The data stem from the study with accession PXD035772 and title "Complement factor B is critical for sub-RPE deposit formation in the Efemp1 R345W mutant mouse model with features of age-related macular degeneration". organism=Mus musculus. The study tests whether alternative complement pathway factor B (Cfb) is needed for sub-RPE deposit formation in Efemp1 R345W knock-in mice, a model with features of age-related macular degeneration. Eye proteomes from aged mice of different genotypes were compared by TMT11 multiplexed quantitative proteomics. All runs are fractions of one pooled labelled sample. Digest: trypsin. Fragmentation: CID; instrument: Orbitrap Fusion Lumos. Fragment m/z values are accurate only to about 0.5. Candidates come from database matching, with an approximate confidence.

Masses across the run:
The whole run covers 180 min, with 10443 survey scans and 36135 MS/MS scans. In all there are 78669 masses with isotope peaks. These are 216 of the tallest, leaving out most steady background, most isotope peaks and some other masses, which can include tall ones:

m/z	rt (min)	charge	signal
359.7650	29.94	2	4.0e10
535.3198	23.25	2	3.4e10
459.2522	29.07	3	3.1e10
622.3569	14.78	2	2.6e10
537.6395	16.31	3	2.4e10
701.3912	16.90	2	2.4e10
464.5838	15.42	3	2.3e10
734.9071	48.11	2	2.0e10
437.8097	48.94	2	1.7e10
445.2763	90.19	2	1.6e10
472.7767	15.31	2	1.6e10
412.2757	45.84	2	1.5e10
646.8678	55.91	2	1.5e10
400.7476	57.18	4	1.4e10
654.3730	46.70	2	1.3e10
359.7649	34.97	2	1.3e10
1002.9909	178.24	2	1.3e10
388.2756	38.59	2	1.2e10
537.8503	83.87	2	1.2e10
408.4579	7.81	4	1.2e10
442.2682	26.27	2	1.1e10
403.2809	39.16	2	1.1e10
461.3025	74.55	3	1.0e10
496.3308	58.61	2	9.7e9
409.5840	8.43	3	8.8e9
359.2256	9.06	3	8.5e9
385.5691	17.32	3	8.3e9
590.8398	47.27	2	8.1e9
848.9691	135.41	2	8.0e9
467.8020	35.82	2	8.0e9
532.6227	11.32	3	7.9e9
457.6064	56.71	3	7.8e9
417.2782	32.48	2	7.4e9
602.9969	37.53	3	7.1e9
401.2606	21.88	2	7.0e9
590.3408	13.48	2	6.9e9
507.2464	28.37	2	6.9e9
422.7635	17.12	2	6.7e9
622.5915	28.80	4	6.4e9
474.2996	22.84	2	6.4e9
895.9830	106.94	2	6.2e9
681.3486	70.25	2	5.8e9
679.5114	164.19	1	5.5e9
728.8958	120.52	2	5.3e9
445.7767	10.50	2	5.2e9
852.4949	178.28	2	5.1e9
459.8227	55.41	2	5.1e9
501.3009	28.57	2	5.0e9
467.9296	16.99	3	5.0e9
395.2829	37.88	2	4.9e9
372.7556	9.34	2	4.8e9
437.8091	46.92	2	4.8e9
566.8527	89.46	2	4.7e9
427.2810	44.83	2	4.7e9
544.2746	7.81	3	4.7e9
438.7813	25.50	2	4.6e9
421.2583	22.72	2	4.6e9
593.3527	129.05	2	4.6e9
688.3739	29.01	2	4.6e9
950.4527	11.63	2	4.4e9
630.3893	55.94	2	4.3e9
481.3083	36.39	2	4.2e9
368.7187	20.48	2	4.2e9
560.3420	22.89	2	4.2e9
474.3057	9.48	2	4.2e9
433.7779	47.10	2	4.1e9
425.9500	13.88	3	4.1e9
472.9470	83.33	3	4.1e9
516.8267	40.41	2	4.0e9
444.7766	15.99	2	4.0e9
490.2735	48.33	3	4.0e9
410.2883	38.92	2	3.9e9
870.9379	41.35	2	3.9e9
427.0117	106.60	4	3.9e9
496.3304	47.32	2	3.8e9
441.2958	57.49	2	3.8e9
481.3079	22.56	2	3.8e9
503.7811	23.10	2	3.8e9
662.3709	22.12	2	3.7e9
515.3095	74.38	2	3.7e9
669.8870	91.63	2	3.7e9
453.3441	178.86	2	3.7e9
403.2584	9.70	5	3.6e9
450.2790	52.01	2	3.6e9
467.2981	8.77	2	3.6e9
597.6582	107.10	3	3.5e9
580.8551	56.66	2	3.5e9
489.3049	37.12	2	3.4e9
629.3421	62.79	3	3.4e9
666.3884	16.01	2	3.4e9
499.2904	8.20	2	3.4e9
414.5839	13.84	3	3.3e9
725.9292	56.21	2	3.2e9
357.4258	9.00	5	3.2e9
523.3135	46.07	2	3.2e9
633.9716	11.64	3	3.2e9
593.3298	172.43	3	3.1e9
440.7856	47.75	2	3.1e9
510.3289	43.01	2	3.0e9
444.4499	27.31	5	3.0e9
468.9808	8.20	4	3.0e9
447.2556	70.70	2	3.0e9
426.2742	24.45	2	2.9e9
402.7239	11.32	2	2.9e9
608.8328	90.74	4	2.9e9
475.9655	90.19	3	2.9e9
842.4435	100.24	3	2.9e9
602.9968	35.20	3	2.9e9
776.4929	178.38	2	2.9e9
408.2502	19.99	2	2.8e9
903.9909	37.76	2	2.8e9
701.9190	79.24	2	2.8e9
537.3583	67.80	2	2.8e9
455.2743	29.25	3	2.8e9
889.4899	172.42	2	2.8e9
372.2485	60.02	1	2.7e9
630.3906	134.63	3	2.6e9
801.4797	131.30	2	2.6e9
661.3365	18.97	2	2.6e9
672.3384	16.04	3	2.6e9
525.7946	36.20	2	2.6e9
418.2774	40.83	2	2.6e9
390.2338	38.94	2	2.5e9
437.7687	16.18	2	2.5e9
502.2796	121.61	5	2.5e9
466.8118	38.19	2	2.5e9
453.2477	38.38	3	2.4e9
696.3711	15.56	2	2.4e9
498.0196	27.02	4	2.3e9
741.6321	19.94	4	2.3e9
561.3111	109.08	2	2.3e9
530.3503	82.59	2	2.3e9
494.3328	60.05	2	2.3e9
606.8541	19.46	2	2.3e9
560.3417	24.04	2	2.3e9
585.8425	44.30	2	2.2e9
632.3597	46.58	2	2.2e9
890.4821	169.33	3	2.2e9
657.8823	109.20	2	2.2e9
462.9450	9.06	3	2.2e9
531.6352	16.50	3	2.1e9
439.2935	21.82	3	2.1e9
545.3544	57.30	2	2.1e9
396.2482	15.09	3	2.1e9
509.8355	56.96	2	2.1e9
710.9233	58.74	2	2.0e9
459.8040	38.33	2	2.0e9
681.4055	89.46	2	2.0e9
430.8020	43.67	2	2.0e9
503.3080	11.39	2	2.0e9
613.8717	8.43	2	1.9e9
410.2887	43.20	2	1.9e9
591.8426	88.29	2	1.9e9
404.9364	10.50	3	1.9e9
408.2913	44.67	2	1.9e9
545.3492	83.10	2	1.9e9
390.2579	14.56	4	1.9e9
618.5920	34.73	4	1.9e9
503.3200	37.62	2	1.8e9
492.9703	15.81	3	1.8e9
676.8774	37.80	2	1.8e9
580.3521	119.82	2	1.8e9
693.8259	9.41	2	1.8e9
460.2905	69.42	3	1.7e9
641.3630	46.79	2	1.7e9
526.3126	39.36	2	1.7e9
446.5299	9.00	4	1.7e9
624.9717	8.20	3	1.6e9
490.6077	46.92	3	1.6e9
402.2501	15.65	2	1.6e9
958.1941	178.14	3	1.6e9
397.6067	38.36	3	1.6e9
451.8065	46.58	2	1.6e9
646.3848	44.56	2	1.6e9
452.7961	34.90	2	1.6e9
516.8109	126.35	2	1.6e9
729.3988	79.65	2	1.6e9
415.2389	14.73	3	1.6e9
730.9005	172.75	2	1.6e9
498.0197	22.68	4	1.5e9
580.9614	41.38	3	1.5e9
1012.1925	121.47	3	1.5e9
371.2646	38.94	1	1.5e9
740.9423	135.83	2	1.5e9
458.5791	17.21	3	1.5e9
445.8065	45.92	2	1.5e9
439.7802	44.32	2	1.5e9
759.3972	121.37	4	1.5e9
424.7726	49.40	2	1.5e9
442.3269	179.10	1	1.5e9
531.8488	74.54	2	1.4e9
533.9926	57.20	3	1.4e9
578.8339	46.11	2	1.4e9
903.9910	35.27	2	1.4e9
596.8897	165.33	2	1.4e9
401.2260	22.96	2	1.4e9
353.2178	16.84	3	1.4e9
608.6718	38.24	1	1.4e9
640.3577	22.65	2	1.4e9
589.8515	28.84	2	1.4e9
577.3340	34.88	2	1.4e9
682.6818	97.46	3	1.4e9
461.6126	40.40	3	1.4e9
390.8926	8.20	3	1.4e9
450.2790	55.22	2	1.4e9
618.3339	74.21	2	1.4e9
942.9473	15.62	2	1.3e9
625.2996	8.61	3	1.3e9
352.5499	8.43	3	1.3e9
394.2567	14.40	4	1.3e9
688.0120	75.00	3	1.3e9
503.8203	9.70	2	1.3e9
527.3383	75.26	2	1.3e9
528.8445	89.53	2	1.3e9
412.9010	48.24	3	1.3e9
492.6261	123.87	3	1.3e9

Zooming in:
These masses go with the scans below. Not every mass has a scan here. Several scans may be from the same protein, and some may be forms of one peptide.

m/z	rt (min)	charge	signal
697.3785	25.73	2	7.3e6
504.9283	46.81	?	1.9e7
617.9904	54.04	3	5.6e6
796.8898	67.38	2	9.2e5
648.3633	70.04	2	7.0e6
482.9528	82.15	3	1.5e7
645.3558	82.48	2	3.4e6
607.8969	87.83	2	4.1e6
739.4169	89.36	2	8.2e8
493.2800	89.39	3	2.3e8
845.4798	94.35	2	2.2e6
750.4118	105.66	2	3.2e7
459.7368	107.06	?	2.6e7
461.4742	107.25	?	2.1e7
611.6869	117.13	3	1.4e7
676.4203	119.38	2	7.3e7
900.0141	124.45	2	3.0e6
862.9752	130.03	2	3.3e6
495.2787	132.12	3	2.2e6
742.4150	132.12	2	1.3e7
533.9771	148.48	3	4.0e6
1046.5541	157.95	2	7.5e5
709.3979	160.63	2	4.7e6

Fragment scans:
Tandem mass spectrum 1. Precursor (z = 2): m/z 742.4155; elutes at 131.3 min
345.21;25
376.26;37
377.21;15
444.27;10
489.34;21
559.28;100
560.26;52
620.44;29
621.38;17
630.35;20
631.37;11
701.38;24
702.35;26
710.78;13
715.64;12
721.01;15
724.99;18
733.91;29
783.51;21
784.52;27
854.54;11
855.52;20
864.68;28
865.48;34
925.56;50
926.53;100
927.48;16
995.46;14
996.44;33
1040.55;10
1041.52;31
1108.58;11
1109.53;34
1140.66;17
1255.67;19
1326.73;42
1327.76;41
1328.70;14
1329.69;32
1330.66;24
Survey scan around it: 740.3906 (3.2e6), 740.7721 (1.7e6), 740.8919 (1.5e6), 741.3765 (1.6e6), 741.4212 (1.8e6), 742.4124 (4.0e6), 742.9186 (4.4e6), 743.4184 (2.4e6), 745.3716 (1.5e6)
Best match: [+229.1629]-DVDAAYMIK[+229.1629]
Confidence: very strong
Fragment matches:
559.28 b3
925.56 y6
376.26 y1
620.44 y3
345.21 b1
701.38 b5
783.51 y4
489.34 y2
630.35 b4
995.46 b7
854.54 y5
631.37 b4 M+1
1108.58 b8
1040.55 y7
444.27 b2

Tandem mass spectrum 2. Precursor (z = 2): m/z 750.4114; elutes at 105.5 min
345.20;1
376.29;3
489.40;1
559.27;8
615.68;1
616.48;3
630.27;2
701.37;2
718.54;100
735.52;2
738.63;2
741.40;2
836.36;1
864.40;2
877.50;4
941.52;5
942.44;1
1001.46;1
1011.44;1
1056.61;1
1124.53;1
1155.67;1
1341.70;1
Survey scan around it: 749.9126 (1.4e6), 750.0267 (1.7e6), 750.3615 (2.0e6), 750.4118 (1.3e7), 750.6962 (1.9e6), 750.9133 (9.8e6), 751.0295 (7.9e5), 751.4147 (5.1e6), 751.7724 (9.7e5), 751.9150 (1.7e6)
Against scan 1, this peptide measures about 15.99 Da heavier. Shared peaks include scan 1's b1, b3, b5, y1 and y2. Shifted by that mass: that scan's b7 to 1011.44, b8 to 1124.53, y6 to 941.52.
Best match: [+229.1629]-DVDAAYM[+15.9949]IK[+229.1629]
Confidence: very strong
Fragment matches:
559.27 b3
941.52 y6
376.29 y1
741.40 precursor-H2O^2+
701.37 b5
864.40 b6
345.20 b1
1011.44 b7
1124.53 b8
489.40 y2
942.44 y6 M+1

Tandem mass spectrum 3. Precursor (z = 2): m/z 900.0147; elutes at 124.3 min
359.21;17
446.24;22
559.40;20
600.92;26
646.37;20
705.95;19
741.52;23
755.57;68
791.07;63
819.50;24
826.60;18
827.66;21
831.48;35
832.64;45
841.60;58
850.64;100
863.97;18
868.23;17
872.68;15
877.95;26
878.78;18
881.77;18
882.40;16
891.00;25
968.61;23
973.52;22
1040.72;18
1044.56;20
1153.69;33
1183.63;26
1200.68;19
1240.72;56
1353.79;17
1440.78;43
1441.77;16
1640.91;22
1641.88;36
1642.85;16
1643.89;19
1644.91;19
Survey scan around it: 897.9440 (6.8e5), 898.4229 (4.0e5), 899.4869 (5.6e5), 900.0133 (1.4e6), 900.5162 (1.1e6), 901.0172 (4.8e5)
Best match: [+229.1629]-ESLSGQAAARPLVATV
Confidence: very strong
Fragment matches:
755.57 y7
791.07 b14^2+
841.60 b15^2+
1240.72 y13
832.64 b15-H2O^2+
1440.78 y15
831.48 b6
1153.69 y12
1183.63 b10-NH3
600.92 b10^2+
891.00 precursor-H2O^2+
968.61 y10
973.52 b8
446.24 b2
646.37 b4
1044.56 b9
559.40 b3
1200.68 b10
705.95 b12^2+
826.60 y8
359.21 b1
1353.79 y14
1441.77 y15 M+1

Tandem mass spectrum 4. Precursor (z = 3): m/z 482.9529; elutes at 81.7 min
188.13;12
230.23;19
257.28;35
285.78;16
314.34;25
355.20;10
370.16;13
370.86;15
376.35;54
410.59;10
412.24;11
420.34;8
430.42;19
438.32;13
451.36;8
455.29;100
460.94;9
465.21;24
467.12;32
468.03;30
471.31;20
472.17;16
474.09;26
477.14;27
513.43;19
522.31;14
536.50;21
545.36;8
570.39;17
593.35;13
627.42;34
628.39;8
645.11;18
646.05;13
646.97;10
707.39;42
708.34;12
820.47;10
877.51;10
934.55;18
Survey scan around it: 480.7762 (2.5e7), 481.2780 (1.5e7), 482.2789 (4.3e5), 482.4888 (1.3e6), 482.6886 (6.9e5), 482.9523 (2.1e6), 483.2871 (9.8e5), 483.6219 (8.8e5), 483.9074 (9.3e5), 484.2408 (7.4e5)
Best match: [+229.1629]-SLYNLGGHK[+229.1629]
Confidence: very strong
Fragment matches:
376.35 y1
707.39 b4
257.28 y2^2+
627.42 y4
477.14 precursor-H2O^3+
314.34 y4^2+
536.50 b8^2+
513.43 y2
430.42 b2 or b6-H2O^2+
934.55 b7
570.39 y3
285.78 y3^2+ or y6^3+
370.86 y5^2+
593.35 b3
708.34 b4 M+1
412.24 b2-H2O
820.47 b5
877.51 b6
628.39 y4 M+1

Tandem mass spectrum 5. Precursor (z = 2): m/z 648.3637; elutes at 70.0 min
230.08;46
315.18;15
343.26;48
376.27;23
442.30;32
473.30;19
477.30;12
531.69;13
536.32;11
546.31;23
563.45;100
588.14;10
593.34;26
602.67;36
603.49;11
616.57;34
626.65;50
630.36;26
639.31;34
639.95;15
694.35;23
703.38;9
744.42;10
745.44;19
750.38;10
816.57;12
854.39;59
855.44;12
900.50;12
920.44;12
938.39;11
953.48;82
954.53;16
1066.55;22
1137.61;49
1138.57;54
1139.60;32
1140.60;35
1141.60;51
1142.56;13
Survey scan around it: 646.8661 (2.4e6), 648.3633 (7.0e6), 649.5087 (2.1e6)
Best match: [+229.1629]-LVC[+57.0215]TGC[+57.0215]K[+229.1629]
Confidence: very strong
Fragment matches:
953.48 y6
854.39 y5
343.26 b1
639.31 precursor-H2O^2+
442.30 b2
593.34 y3
376.27 y1
694.35 y4
954.53 y6 M+1
315.18 a1
920.44 b6
477.30 y6^2+
855.44 y5 M+1
536.32 y2
703.38 b4

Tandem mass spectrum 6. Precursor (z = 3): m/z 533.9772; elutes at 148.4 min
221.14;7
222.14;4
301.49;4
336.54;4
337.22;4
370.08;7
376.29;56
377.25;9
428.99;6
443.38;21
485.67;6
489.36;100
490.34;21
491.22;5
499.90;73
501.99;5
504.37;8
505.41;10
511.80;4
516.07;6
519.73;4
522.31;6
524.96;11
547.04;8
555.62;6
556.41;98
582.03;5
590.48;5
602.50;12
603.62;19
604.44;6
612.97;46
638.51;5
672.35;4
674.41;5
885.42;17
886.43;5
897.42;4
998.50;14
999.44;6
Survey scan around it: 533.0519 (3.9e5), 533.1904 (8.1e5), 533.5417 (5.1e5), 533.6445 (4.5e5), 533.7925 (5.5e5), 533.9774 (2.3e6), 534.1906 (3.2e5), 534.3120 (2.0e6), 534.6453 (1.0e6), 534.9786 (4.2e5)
Best match: [+229.1629]-DC[+57.0215]PPADLIIK[+229.1629]
Confidence: very strong
Fragment matches:
489.36 y2
556.41 b8^2+
499.90 b7^2+ or y7^2+
376.29 y1
612.97 b9^2+
490.34 y2 M+1
443.38 b6^2+
885.42 b6
998.50 b7
602.50 y3
505.41 b2
377.25 y1 M+1
999.44 b7 M+1
886.43 b6 M+1

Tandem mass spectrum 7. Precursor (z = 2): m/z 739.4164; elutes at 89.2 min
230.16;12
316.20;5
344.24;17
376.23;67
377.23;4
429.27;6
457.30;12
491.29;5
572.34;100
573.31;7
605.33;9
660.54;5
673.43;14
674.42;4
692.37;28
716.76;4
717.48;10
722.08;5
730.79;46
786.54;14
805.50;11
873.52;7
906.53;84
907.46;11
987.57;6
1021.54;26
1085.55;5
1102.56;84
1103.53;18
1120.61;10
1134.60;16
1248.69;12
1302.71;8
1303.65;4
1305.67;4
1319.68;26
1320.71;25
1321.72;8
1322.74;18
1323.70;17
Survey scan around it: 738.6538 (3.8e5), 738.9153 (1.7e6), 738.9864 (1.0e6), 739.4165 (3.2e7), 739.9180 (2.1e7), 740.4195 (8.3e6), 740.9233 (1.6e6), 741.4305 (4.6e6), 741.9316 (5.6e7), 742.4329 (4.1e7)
Best match: [+229.1629]-NLDTLSNDK[+229.1629]
Confidence: very strong
Fragment matches:
572.34 b3
1102.56 b8
906.53 y6
376.23 y1
730.79 precursor-H2O^2+
692.37 y4
1021.54 y7
1103.53 b8 M+1
344.24 b1
1134.60 y8
673.43 b4
786.54 b5
457.30 b2
907.46 y6 M+1
805.50 y5
605.33 y3
873.52 b6
573.31 b3 M+1
987.57 b7
429.27 a2
1085.55 b8-NH3
491.29 y2
316.20 a1
377.23 y1 M+1

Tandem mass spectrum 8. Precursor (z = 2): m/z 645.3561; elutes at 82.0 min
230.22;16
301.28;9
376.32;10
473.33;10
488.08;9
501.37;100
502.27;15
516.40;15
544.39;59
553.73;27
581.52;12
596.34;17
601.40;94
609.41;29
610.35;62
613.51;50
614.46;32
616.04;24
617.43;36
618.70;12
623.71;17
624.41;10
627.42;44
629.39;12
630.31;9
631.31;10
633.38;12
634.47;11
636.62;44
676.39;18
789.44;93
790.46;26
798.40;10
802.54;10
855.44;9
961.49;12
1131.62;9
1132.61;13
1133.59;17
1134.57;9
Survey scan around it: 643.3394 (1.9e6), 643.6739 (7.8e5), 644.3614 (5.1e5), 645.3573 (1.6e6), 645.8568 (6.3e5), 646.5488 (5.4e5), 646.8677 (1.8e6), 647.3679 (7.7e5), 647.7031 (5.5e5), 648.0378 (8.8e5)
Best match: [+229.1629]-VGDLPPGSYR
Confidence: strong
Fragment matches:
501.37 b3
789.44 y7
636.62 precursor-H2O^2+
676.39 y6
596.34 b4-H2O
502.27 b3 M+1
961.49 y9
473.33 a3
301.28 a1

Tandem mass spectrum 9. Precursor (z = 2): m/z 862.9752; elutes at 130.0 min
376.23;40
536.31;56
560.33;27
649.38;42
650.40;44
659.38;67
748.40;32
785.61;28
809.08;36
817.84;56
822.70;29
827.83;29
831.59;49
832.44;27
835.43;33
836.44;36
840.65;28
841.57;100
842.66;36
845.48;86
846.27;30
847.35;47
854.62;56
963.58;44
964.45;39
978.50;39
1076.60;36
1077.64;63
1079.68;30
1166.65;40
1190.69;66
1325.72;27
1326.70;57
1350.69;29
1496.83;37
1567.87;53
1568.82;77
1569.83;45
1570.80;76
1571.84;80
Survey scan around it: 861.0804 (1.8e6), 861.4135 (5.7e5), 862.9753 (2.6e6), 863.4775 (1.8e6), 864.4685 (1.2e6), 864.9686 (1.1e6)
Best match: [+229.1629]-GIC[+57.0215]STTNILC[+57.0215]K[+229.1629]
Confidence: very strong
Fragment matches:
536.31 y2
963.58 b7
649.38 y3
376.23 y1
1076.60 b8
748.40 b5
560.33 b3
1325.72 y9

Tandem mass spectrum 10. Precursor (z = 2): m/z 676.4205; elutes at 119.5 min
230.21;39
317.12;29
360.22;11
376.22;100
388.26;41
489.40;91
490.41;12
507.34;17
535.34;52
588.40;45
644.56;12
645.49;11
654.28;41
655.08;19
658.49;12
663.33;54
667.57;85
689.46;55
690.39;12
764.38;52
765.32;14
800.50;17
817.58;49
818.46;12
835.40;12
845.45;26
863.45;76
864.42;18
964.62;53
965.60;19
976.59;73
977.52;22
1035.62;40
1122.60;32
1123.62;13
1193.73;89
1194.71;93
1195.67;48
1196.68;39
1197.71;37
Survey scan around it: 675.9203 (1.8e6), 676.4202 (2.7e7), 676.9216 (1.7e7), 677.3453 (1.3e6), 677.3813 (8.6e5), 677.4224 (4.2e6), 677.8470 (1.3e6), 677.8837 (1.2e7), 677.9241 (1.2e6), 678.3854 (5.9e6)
Best match: [+229.1629]-SAFQTVIK[+229.1629]
Confidence: very strong
Fragment matches:
376.22 y1
489.40 y2
667.57 precursor-H2O^2+
863.45 b6
976.59 b7
689.46 y4
663.33 b4
964.62 y6
764.38 b5
535.34 b3
817.58 y5
588.40 y3
388.26 b2
1035.62 y7
317.12 b1
845.45 b6-H2O
977.52 b7 M+1
965.60 y6 M+1
864.42 b6 M+1
507.34 a3
800.50 y5-NH3
765.32 b5 M+1
818.46 y5 M+1
690.39 y4 M+1
490.41 y2 M+1
360.22 a2

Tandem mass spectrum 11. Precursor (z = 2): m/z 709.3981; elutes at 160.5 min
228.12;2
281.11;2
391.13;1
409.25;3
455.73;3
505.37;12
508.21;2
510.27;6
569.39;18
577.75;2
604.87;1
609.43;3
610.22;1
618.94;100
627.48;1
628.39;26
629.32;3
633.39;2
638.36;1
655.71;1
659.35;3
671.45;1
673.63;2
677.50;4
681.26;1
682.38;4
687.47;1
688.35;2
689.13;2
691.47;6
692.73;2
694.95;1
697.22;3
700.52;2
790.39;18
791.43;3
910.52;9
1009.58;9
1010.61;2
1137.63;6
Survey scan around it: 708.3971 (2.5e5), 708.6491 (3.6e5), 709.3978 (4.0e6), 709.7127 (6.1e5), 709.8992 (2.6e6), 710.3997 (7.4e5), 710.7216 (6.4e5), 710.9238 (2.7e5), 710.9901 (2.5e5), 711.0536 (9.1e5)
Best match: [+229.1629]-AIDVPGQVQVY
Confidence: strong
Fragment matches:
628.39 b4
790.39 y7
1009.58 b8
910.52 b7
1137.63 b9
791.43 y7 M+1
629.32 b4 M+1
409.25 y3
508.21 y4
700.52 precursor-H2O^2+
1010.61 b8 M+1
281.11 y2

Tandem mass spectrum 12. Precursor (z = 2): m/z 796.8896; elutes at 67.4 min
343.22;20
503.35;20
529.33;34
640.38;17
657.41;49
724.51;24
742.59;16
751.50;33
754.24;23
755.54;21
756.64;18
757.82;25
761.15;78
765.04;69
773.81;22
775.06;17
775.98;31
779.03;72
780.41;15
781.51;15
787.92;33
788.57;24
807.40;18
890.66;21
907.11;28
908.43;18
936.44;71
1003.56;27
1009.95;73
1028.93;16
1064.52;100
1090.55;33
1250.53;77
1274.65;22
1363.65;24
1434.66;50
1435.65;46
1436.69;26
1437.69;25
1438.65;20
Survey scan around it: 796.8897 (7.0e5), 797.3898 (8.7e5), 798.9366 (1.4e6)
Best match: [+229.1629]-LC[+57.0215]SGC[+57.0215]EQPLGSR
Confidence: very strong
Fragment matches:
1064.52 b7
1250.53 y11
936.44 b6
657.41 y6
529.33 y5
787.92 precursor-H2O^2+
1090.55 y10
1003.56 y9
1274.65 b9
503.35 b2
343.22 b1
807.40 b5
908.43 a6
640.38 y6-NH3

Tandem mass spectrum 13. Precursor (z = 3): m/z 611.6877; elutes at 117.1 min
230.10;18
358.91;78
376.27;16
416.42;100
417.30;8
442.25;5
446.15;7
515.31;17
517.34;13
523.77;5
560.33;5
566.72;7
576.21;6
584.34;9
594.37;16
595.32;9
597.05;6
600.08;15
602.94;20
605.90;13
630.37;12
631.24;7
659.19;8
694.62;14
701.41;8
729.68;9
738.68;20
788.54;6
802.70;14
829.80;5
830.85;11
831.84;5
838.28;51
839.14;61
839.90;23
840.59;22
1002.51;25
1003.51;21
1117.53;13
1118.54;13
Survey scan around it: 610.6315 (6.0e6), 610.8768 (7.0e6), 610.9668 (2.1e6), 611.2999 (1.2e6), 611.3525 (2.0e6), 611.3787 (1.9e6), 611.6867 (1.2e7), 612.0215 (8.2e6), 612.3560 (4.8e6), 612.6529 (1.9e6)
Best match: [+229.1629]-SEAIASVDDAIRK[+229.1629]
Confidence: very strong
Fragment matches:
416.42 y5^2+
358.91 y4^2+
1002.51 b8
515.31 y2-NH3
376.27 y1
694.62 y11^2+
517.34 b3
605.90 precursor-H2O^3+
1117.53 b9
630.37 b4
729.68 b12^2+
701.41 b5
659.19 y10^2+
446.15 b2
566.72 y8^2+
788.54 b6
523.77 y7^2+

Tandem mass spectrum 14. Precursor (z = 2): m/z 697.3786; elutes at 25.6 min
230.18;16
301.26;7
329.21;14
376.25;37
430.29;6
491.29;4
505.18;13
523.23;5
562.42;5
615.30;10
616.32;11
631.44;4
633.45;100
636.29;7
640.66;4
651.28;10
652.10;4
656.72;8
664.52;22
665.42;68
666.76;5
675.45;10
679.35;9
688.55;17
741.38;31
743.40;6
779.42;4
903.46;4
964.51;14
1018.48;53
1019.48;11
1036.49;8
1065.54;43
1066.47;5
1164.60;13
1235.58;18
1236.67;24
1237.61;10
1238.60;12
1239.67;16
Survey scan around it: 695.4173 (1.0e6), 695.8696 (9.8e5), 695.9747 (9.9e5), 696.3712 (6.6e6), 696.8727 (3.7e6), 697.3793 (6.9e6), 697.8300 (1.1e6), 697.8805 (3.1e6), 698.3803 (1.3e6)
Best match: [+229.1629]-VTGQQC[+57.0215]DK[+229.1629]
Confidence: very strong
Fragment matches:
1018.48 b7
1065.54 y7
376.25 y1
688.55 precursor-H2O^2+
964.51 y6
329.21 b1
1019.48 b7 M+1
651.28 y3
615.30 b4
301.26 a1
430.29 b2
743.40 b5
1066.47 y7 M+1
652.10 y3 M+1
779.42 y4
491.29 y2
903.46 b6

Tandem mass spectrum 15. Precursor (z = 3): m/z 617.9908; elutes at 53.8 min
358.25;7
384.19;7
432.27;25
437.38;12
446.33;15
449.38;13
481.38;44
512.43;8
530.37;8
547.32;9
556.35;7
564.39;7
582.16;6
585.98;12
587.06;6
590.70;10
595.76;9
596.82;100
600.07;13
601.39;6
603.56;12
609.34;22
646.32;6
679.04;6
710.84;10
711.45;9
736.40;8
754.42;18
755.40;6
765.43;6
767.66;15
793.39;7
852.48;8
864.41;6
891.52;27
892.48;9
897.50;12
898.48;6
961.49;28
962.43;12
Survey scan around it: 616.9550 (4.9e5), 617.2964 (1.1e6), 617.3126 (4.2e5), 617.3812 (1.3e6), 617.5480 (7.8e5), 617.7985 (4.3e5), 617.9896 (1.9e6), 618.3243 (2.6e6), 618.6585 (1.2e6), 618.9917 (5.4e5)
Best match: [+229.1629]-QPTPTHPAM[+15.9949]VDLSGR
Confidence: very strong
Fragment matches:
481.38 y9^2+
961.49 y9
891.52 b6
432.27 y4
754.42 b5
446.33 b6^2+
767.66 b12^2+
962.43 y9 M+1
437.38 b2-H2O or b6-H2O^2+
710.84 b11^2+
892.48 b6 M+1
547.32 y5
736.40 b5-H2O
793.39 y7
556.35 b3
358.25 b1
646.32 y6
864.41 y8
755.40 b5 M+1

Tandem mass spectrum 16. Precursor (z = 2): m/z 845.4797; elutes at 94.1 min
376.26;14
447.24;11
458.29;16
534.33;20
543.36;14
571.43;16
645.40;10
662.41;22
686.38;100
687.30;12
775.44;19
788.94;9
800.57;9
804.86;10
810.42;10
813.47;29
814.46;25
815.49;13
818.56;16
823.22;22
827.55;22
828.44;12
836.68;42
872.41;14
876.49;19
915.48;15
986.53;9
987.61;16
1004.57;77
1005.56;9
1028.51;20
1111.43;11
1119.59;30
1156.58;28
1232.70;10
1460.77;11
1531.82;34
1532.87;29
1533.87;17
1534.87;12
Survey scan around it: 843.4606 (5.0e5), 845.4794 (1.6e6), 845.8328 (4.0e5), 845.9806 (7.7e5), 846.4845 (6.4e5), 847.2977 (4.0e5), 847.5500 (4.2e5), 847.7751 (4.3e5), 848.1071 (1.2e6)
Best match: [+229.1629]-NNIDQTIQSAK[+229.1629]
Confidence: very strong
Fragment matches:
686.38 b4
1004.57 y7
836.68 precursor-H2O^2+
1119.59 y8
1156.58 b8
814.46 b5
662.41 y4
1028.51 b7
534.33 y3
876.49 y6
775.44 y5
458.29 b2
571.43 b3
987.61 y7-NH3
915.48 b6
376.26 y1
543.36 a3
815.49 b5 M+1
687.30 b4 M+1
447.24 y2
1232.70 y9
645.40 y4-NH3
1005.56 y7 M+1
986.53 y7-H2O

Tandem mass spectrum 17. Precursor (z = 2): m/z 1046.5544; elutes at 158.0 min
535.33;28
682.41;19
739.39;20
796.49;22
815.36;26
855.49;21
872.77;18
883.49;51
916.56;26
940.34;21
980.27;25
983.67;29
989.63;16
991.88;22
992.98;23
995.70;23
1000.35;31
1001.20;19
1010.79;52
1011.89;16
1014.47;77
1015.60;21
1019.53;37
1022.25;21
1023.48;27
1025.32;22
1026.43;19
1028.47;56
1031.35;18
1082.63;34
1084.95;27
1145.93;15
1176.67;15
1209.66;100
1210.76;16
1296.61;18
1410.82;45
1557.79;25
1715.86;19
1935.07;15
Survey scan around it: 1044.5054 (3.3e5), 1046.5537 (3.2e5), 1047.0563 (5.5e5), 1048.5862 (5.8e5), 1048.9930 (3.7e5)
Best match: [+229.1629]-FSAFGGSPPVTGPGSASALR
Confidence: very strong
Fragment matches:
1209.66 y13
883.49 b7
1410.82 y16
535.33 b3
916.56 y10
815.36 y9
1557.79 y17
796.49 b6
855.49 a7
1015.60 y11
739.39 b5
1715.86 y19
682.41 b4
1296.61 y14
1210.76 y13 M+1
1176.67 b10

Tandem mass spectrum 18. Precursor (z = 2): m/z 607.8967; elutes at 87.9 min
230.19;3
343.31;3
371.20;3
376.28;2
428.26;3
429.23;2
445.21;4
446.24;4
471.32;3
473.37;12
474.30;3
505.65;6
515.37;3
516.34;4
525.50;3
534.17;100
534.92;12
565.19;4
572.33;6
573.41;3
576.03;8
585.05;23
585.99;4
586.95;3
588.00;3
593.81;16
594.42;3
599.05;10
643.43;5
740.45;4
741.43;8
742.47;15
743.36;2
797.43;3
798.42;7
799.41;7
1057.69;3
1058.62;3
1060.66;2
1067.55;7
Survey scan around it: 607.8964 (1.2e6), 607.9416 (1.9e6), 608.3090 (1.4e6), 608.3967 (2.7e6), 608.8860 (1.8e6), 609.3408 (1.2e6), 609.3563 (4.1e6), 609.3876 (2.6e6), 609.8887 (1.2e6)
Best match: [+229.1629]-LQTAVPK[+229.1629]
Confidence: strong
Fragment matches:
742.47 b5
473.37 y2
599.05 precursor-H2O^2+
343.31 b1
471.32 b2
474.30 y2 M+1
743.36 b5 M+1
376.28 y1

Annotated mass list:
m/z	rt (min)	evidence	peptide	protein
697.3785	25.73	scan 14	[+229.1629]-VTGQQC[+57.0215]DK[+229.1629]	Lama3
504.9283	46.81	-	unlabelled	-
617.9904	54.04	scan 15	[+229.1629]-QPTPTHPAM[+15.9949]VDLSGR	Lama3
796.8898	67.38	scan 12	[+229.1629]-LC[+57.0215]SGC[+57.0215]EQPLGSR	Fhl3
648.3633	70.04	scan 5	[+229.1629]-LVC[+57.0215]TGC[+57.0215]K[+229.1629]	Fhl3
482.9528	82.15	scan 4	[+229.1629]-SLYNLGGHK[+229.1629]	Krt4 (or a close relative)
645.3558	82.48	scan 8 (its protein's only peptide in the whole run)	[+229.1629]-VGDLPPGSYR	Crybb1 (rests on one peptide)
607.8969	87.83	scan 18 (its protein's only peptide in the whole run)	[+229.1629]-LQTAVPK[+229.1629]	Cald1 (rests on one peptide)
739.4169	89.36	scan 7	[+229.1629]-NLDTLSNDK[+229.1629]	Krt4 (or a close relative)
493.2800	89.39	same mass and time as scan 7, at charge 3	[+229.1629]-NLDTLSNDK[+229.1629]	Krt4 (or a close relative)
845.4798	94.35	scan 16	[+229.1629]-NNIDQTIQSAK[+229.1629]	Lama3
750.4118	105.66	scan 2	[+229.1629]-DVDAAYM[+15.9949]IK[+229.1629]	Krt4 (or a close relative)
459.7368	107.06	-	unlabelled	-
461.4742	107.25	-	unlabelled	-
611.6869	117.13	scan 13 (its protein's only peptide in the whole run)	[+229.1629]-SEAIASVDDAIRK[+229.1629]	Eps8l2 (rests on one peptide)
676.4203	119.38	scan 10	[+229.1629]-SAFQTVIK[+229.1629]	Lama3
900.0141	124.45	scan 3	[+229.1629]-ESLSGQAAARPLVATV	Uqcrfs1
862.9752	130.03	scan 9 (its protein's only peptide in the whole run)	[+229.1629]-GIC[+57.0215]STTNILC[+57.0215]K[+229.1629]	Rnase4 (rests on one peptide)
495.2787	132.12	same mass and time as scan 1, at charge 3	[+229.1629]-DVDAAYMIK[+229.1629]	Krt4 (or a close relative)
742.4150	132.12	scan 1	[+229.1629]-DVDAAYMIK[+229.1629]	Krt4 (or a close relative)
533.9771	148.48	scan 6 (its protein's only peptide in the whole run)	[+229.1629]-DC[+57.0215]PPADLIIK[+229.1629]	Gstt1 (rests on one peptide)
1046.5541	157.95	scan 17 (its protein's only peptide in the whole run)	[+229.1629]-FSAFGGSPPVTGPGSASALR	Polr1g (rests on one peptide)
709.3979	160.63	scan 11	[+229.1629]-AIDVPGQVQVY	Bag3

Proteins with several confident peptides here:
- Scans 1, 2, 4 and 7: 3 peptides of Keratin, type II cytoskeletal 4 (Krt4, P07744). These scans cover residues 51-59, 207-215 and 256-264 of its 525 residues.
- Scans 5 and 12: 2 peptides of Four and a half LIM domains protein 3 (Fhl3, Q9R059). These scans cover residues 128-139 and 186-192 of its 289 residues.
- Scans 10, 14, 15 and 16: 4 peptides of Laminin subunit alpha-3 (Lama3, Q61789). These scans cover residues 926-940, 1381-1388, 1918-1928 and 2199-2206 of its 3330 residues.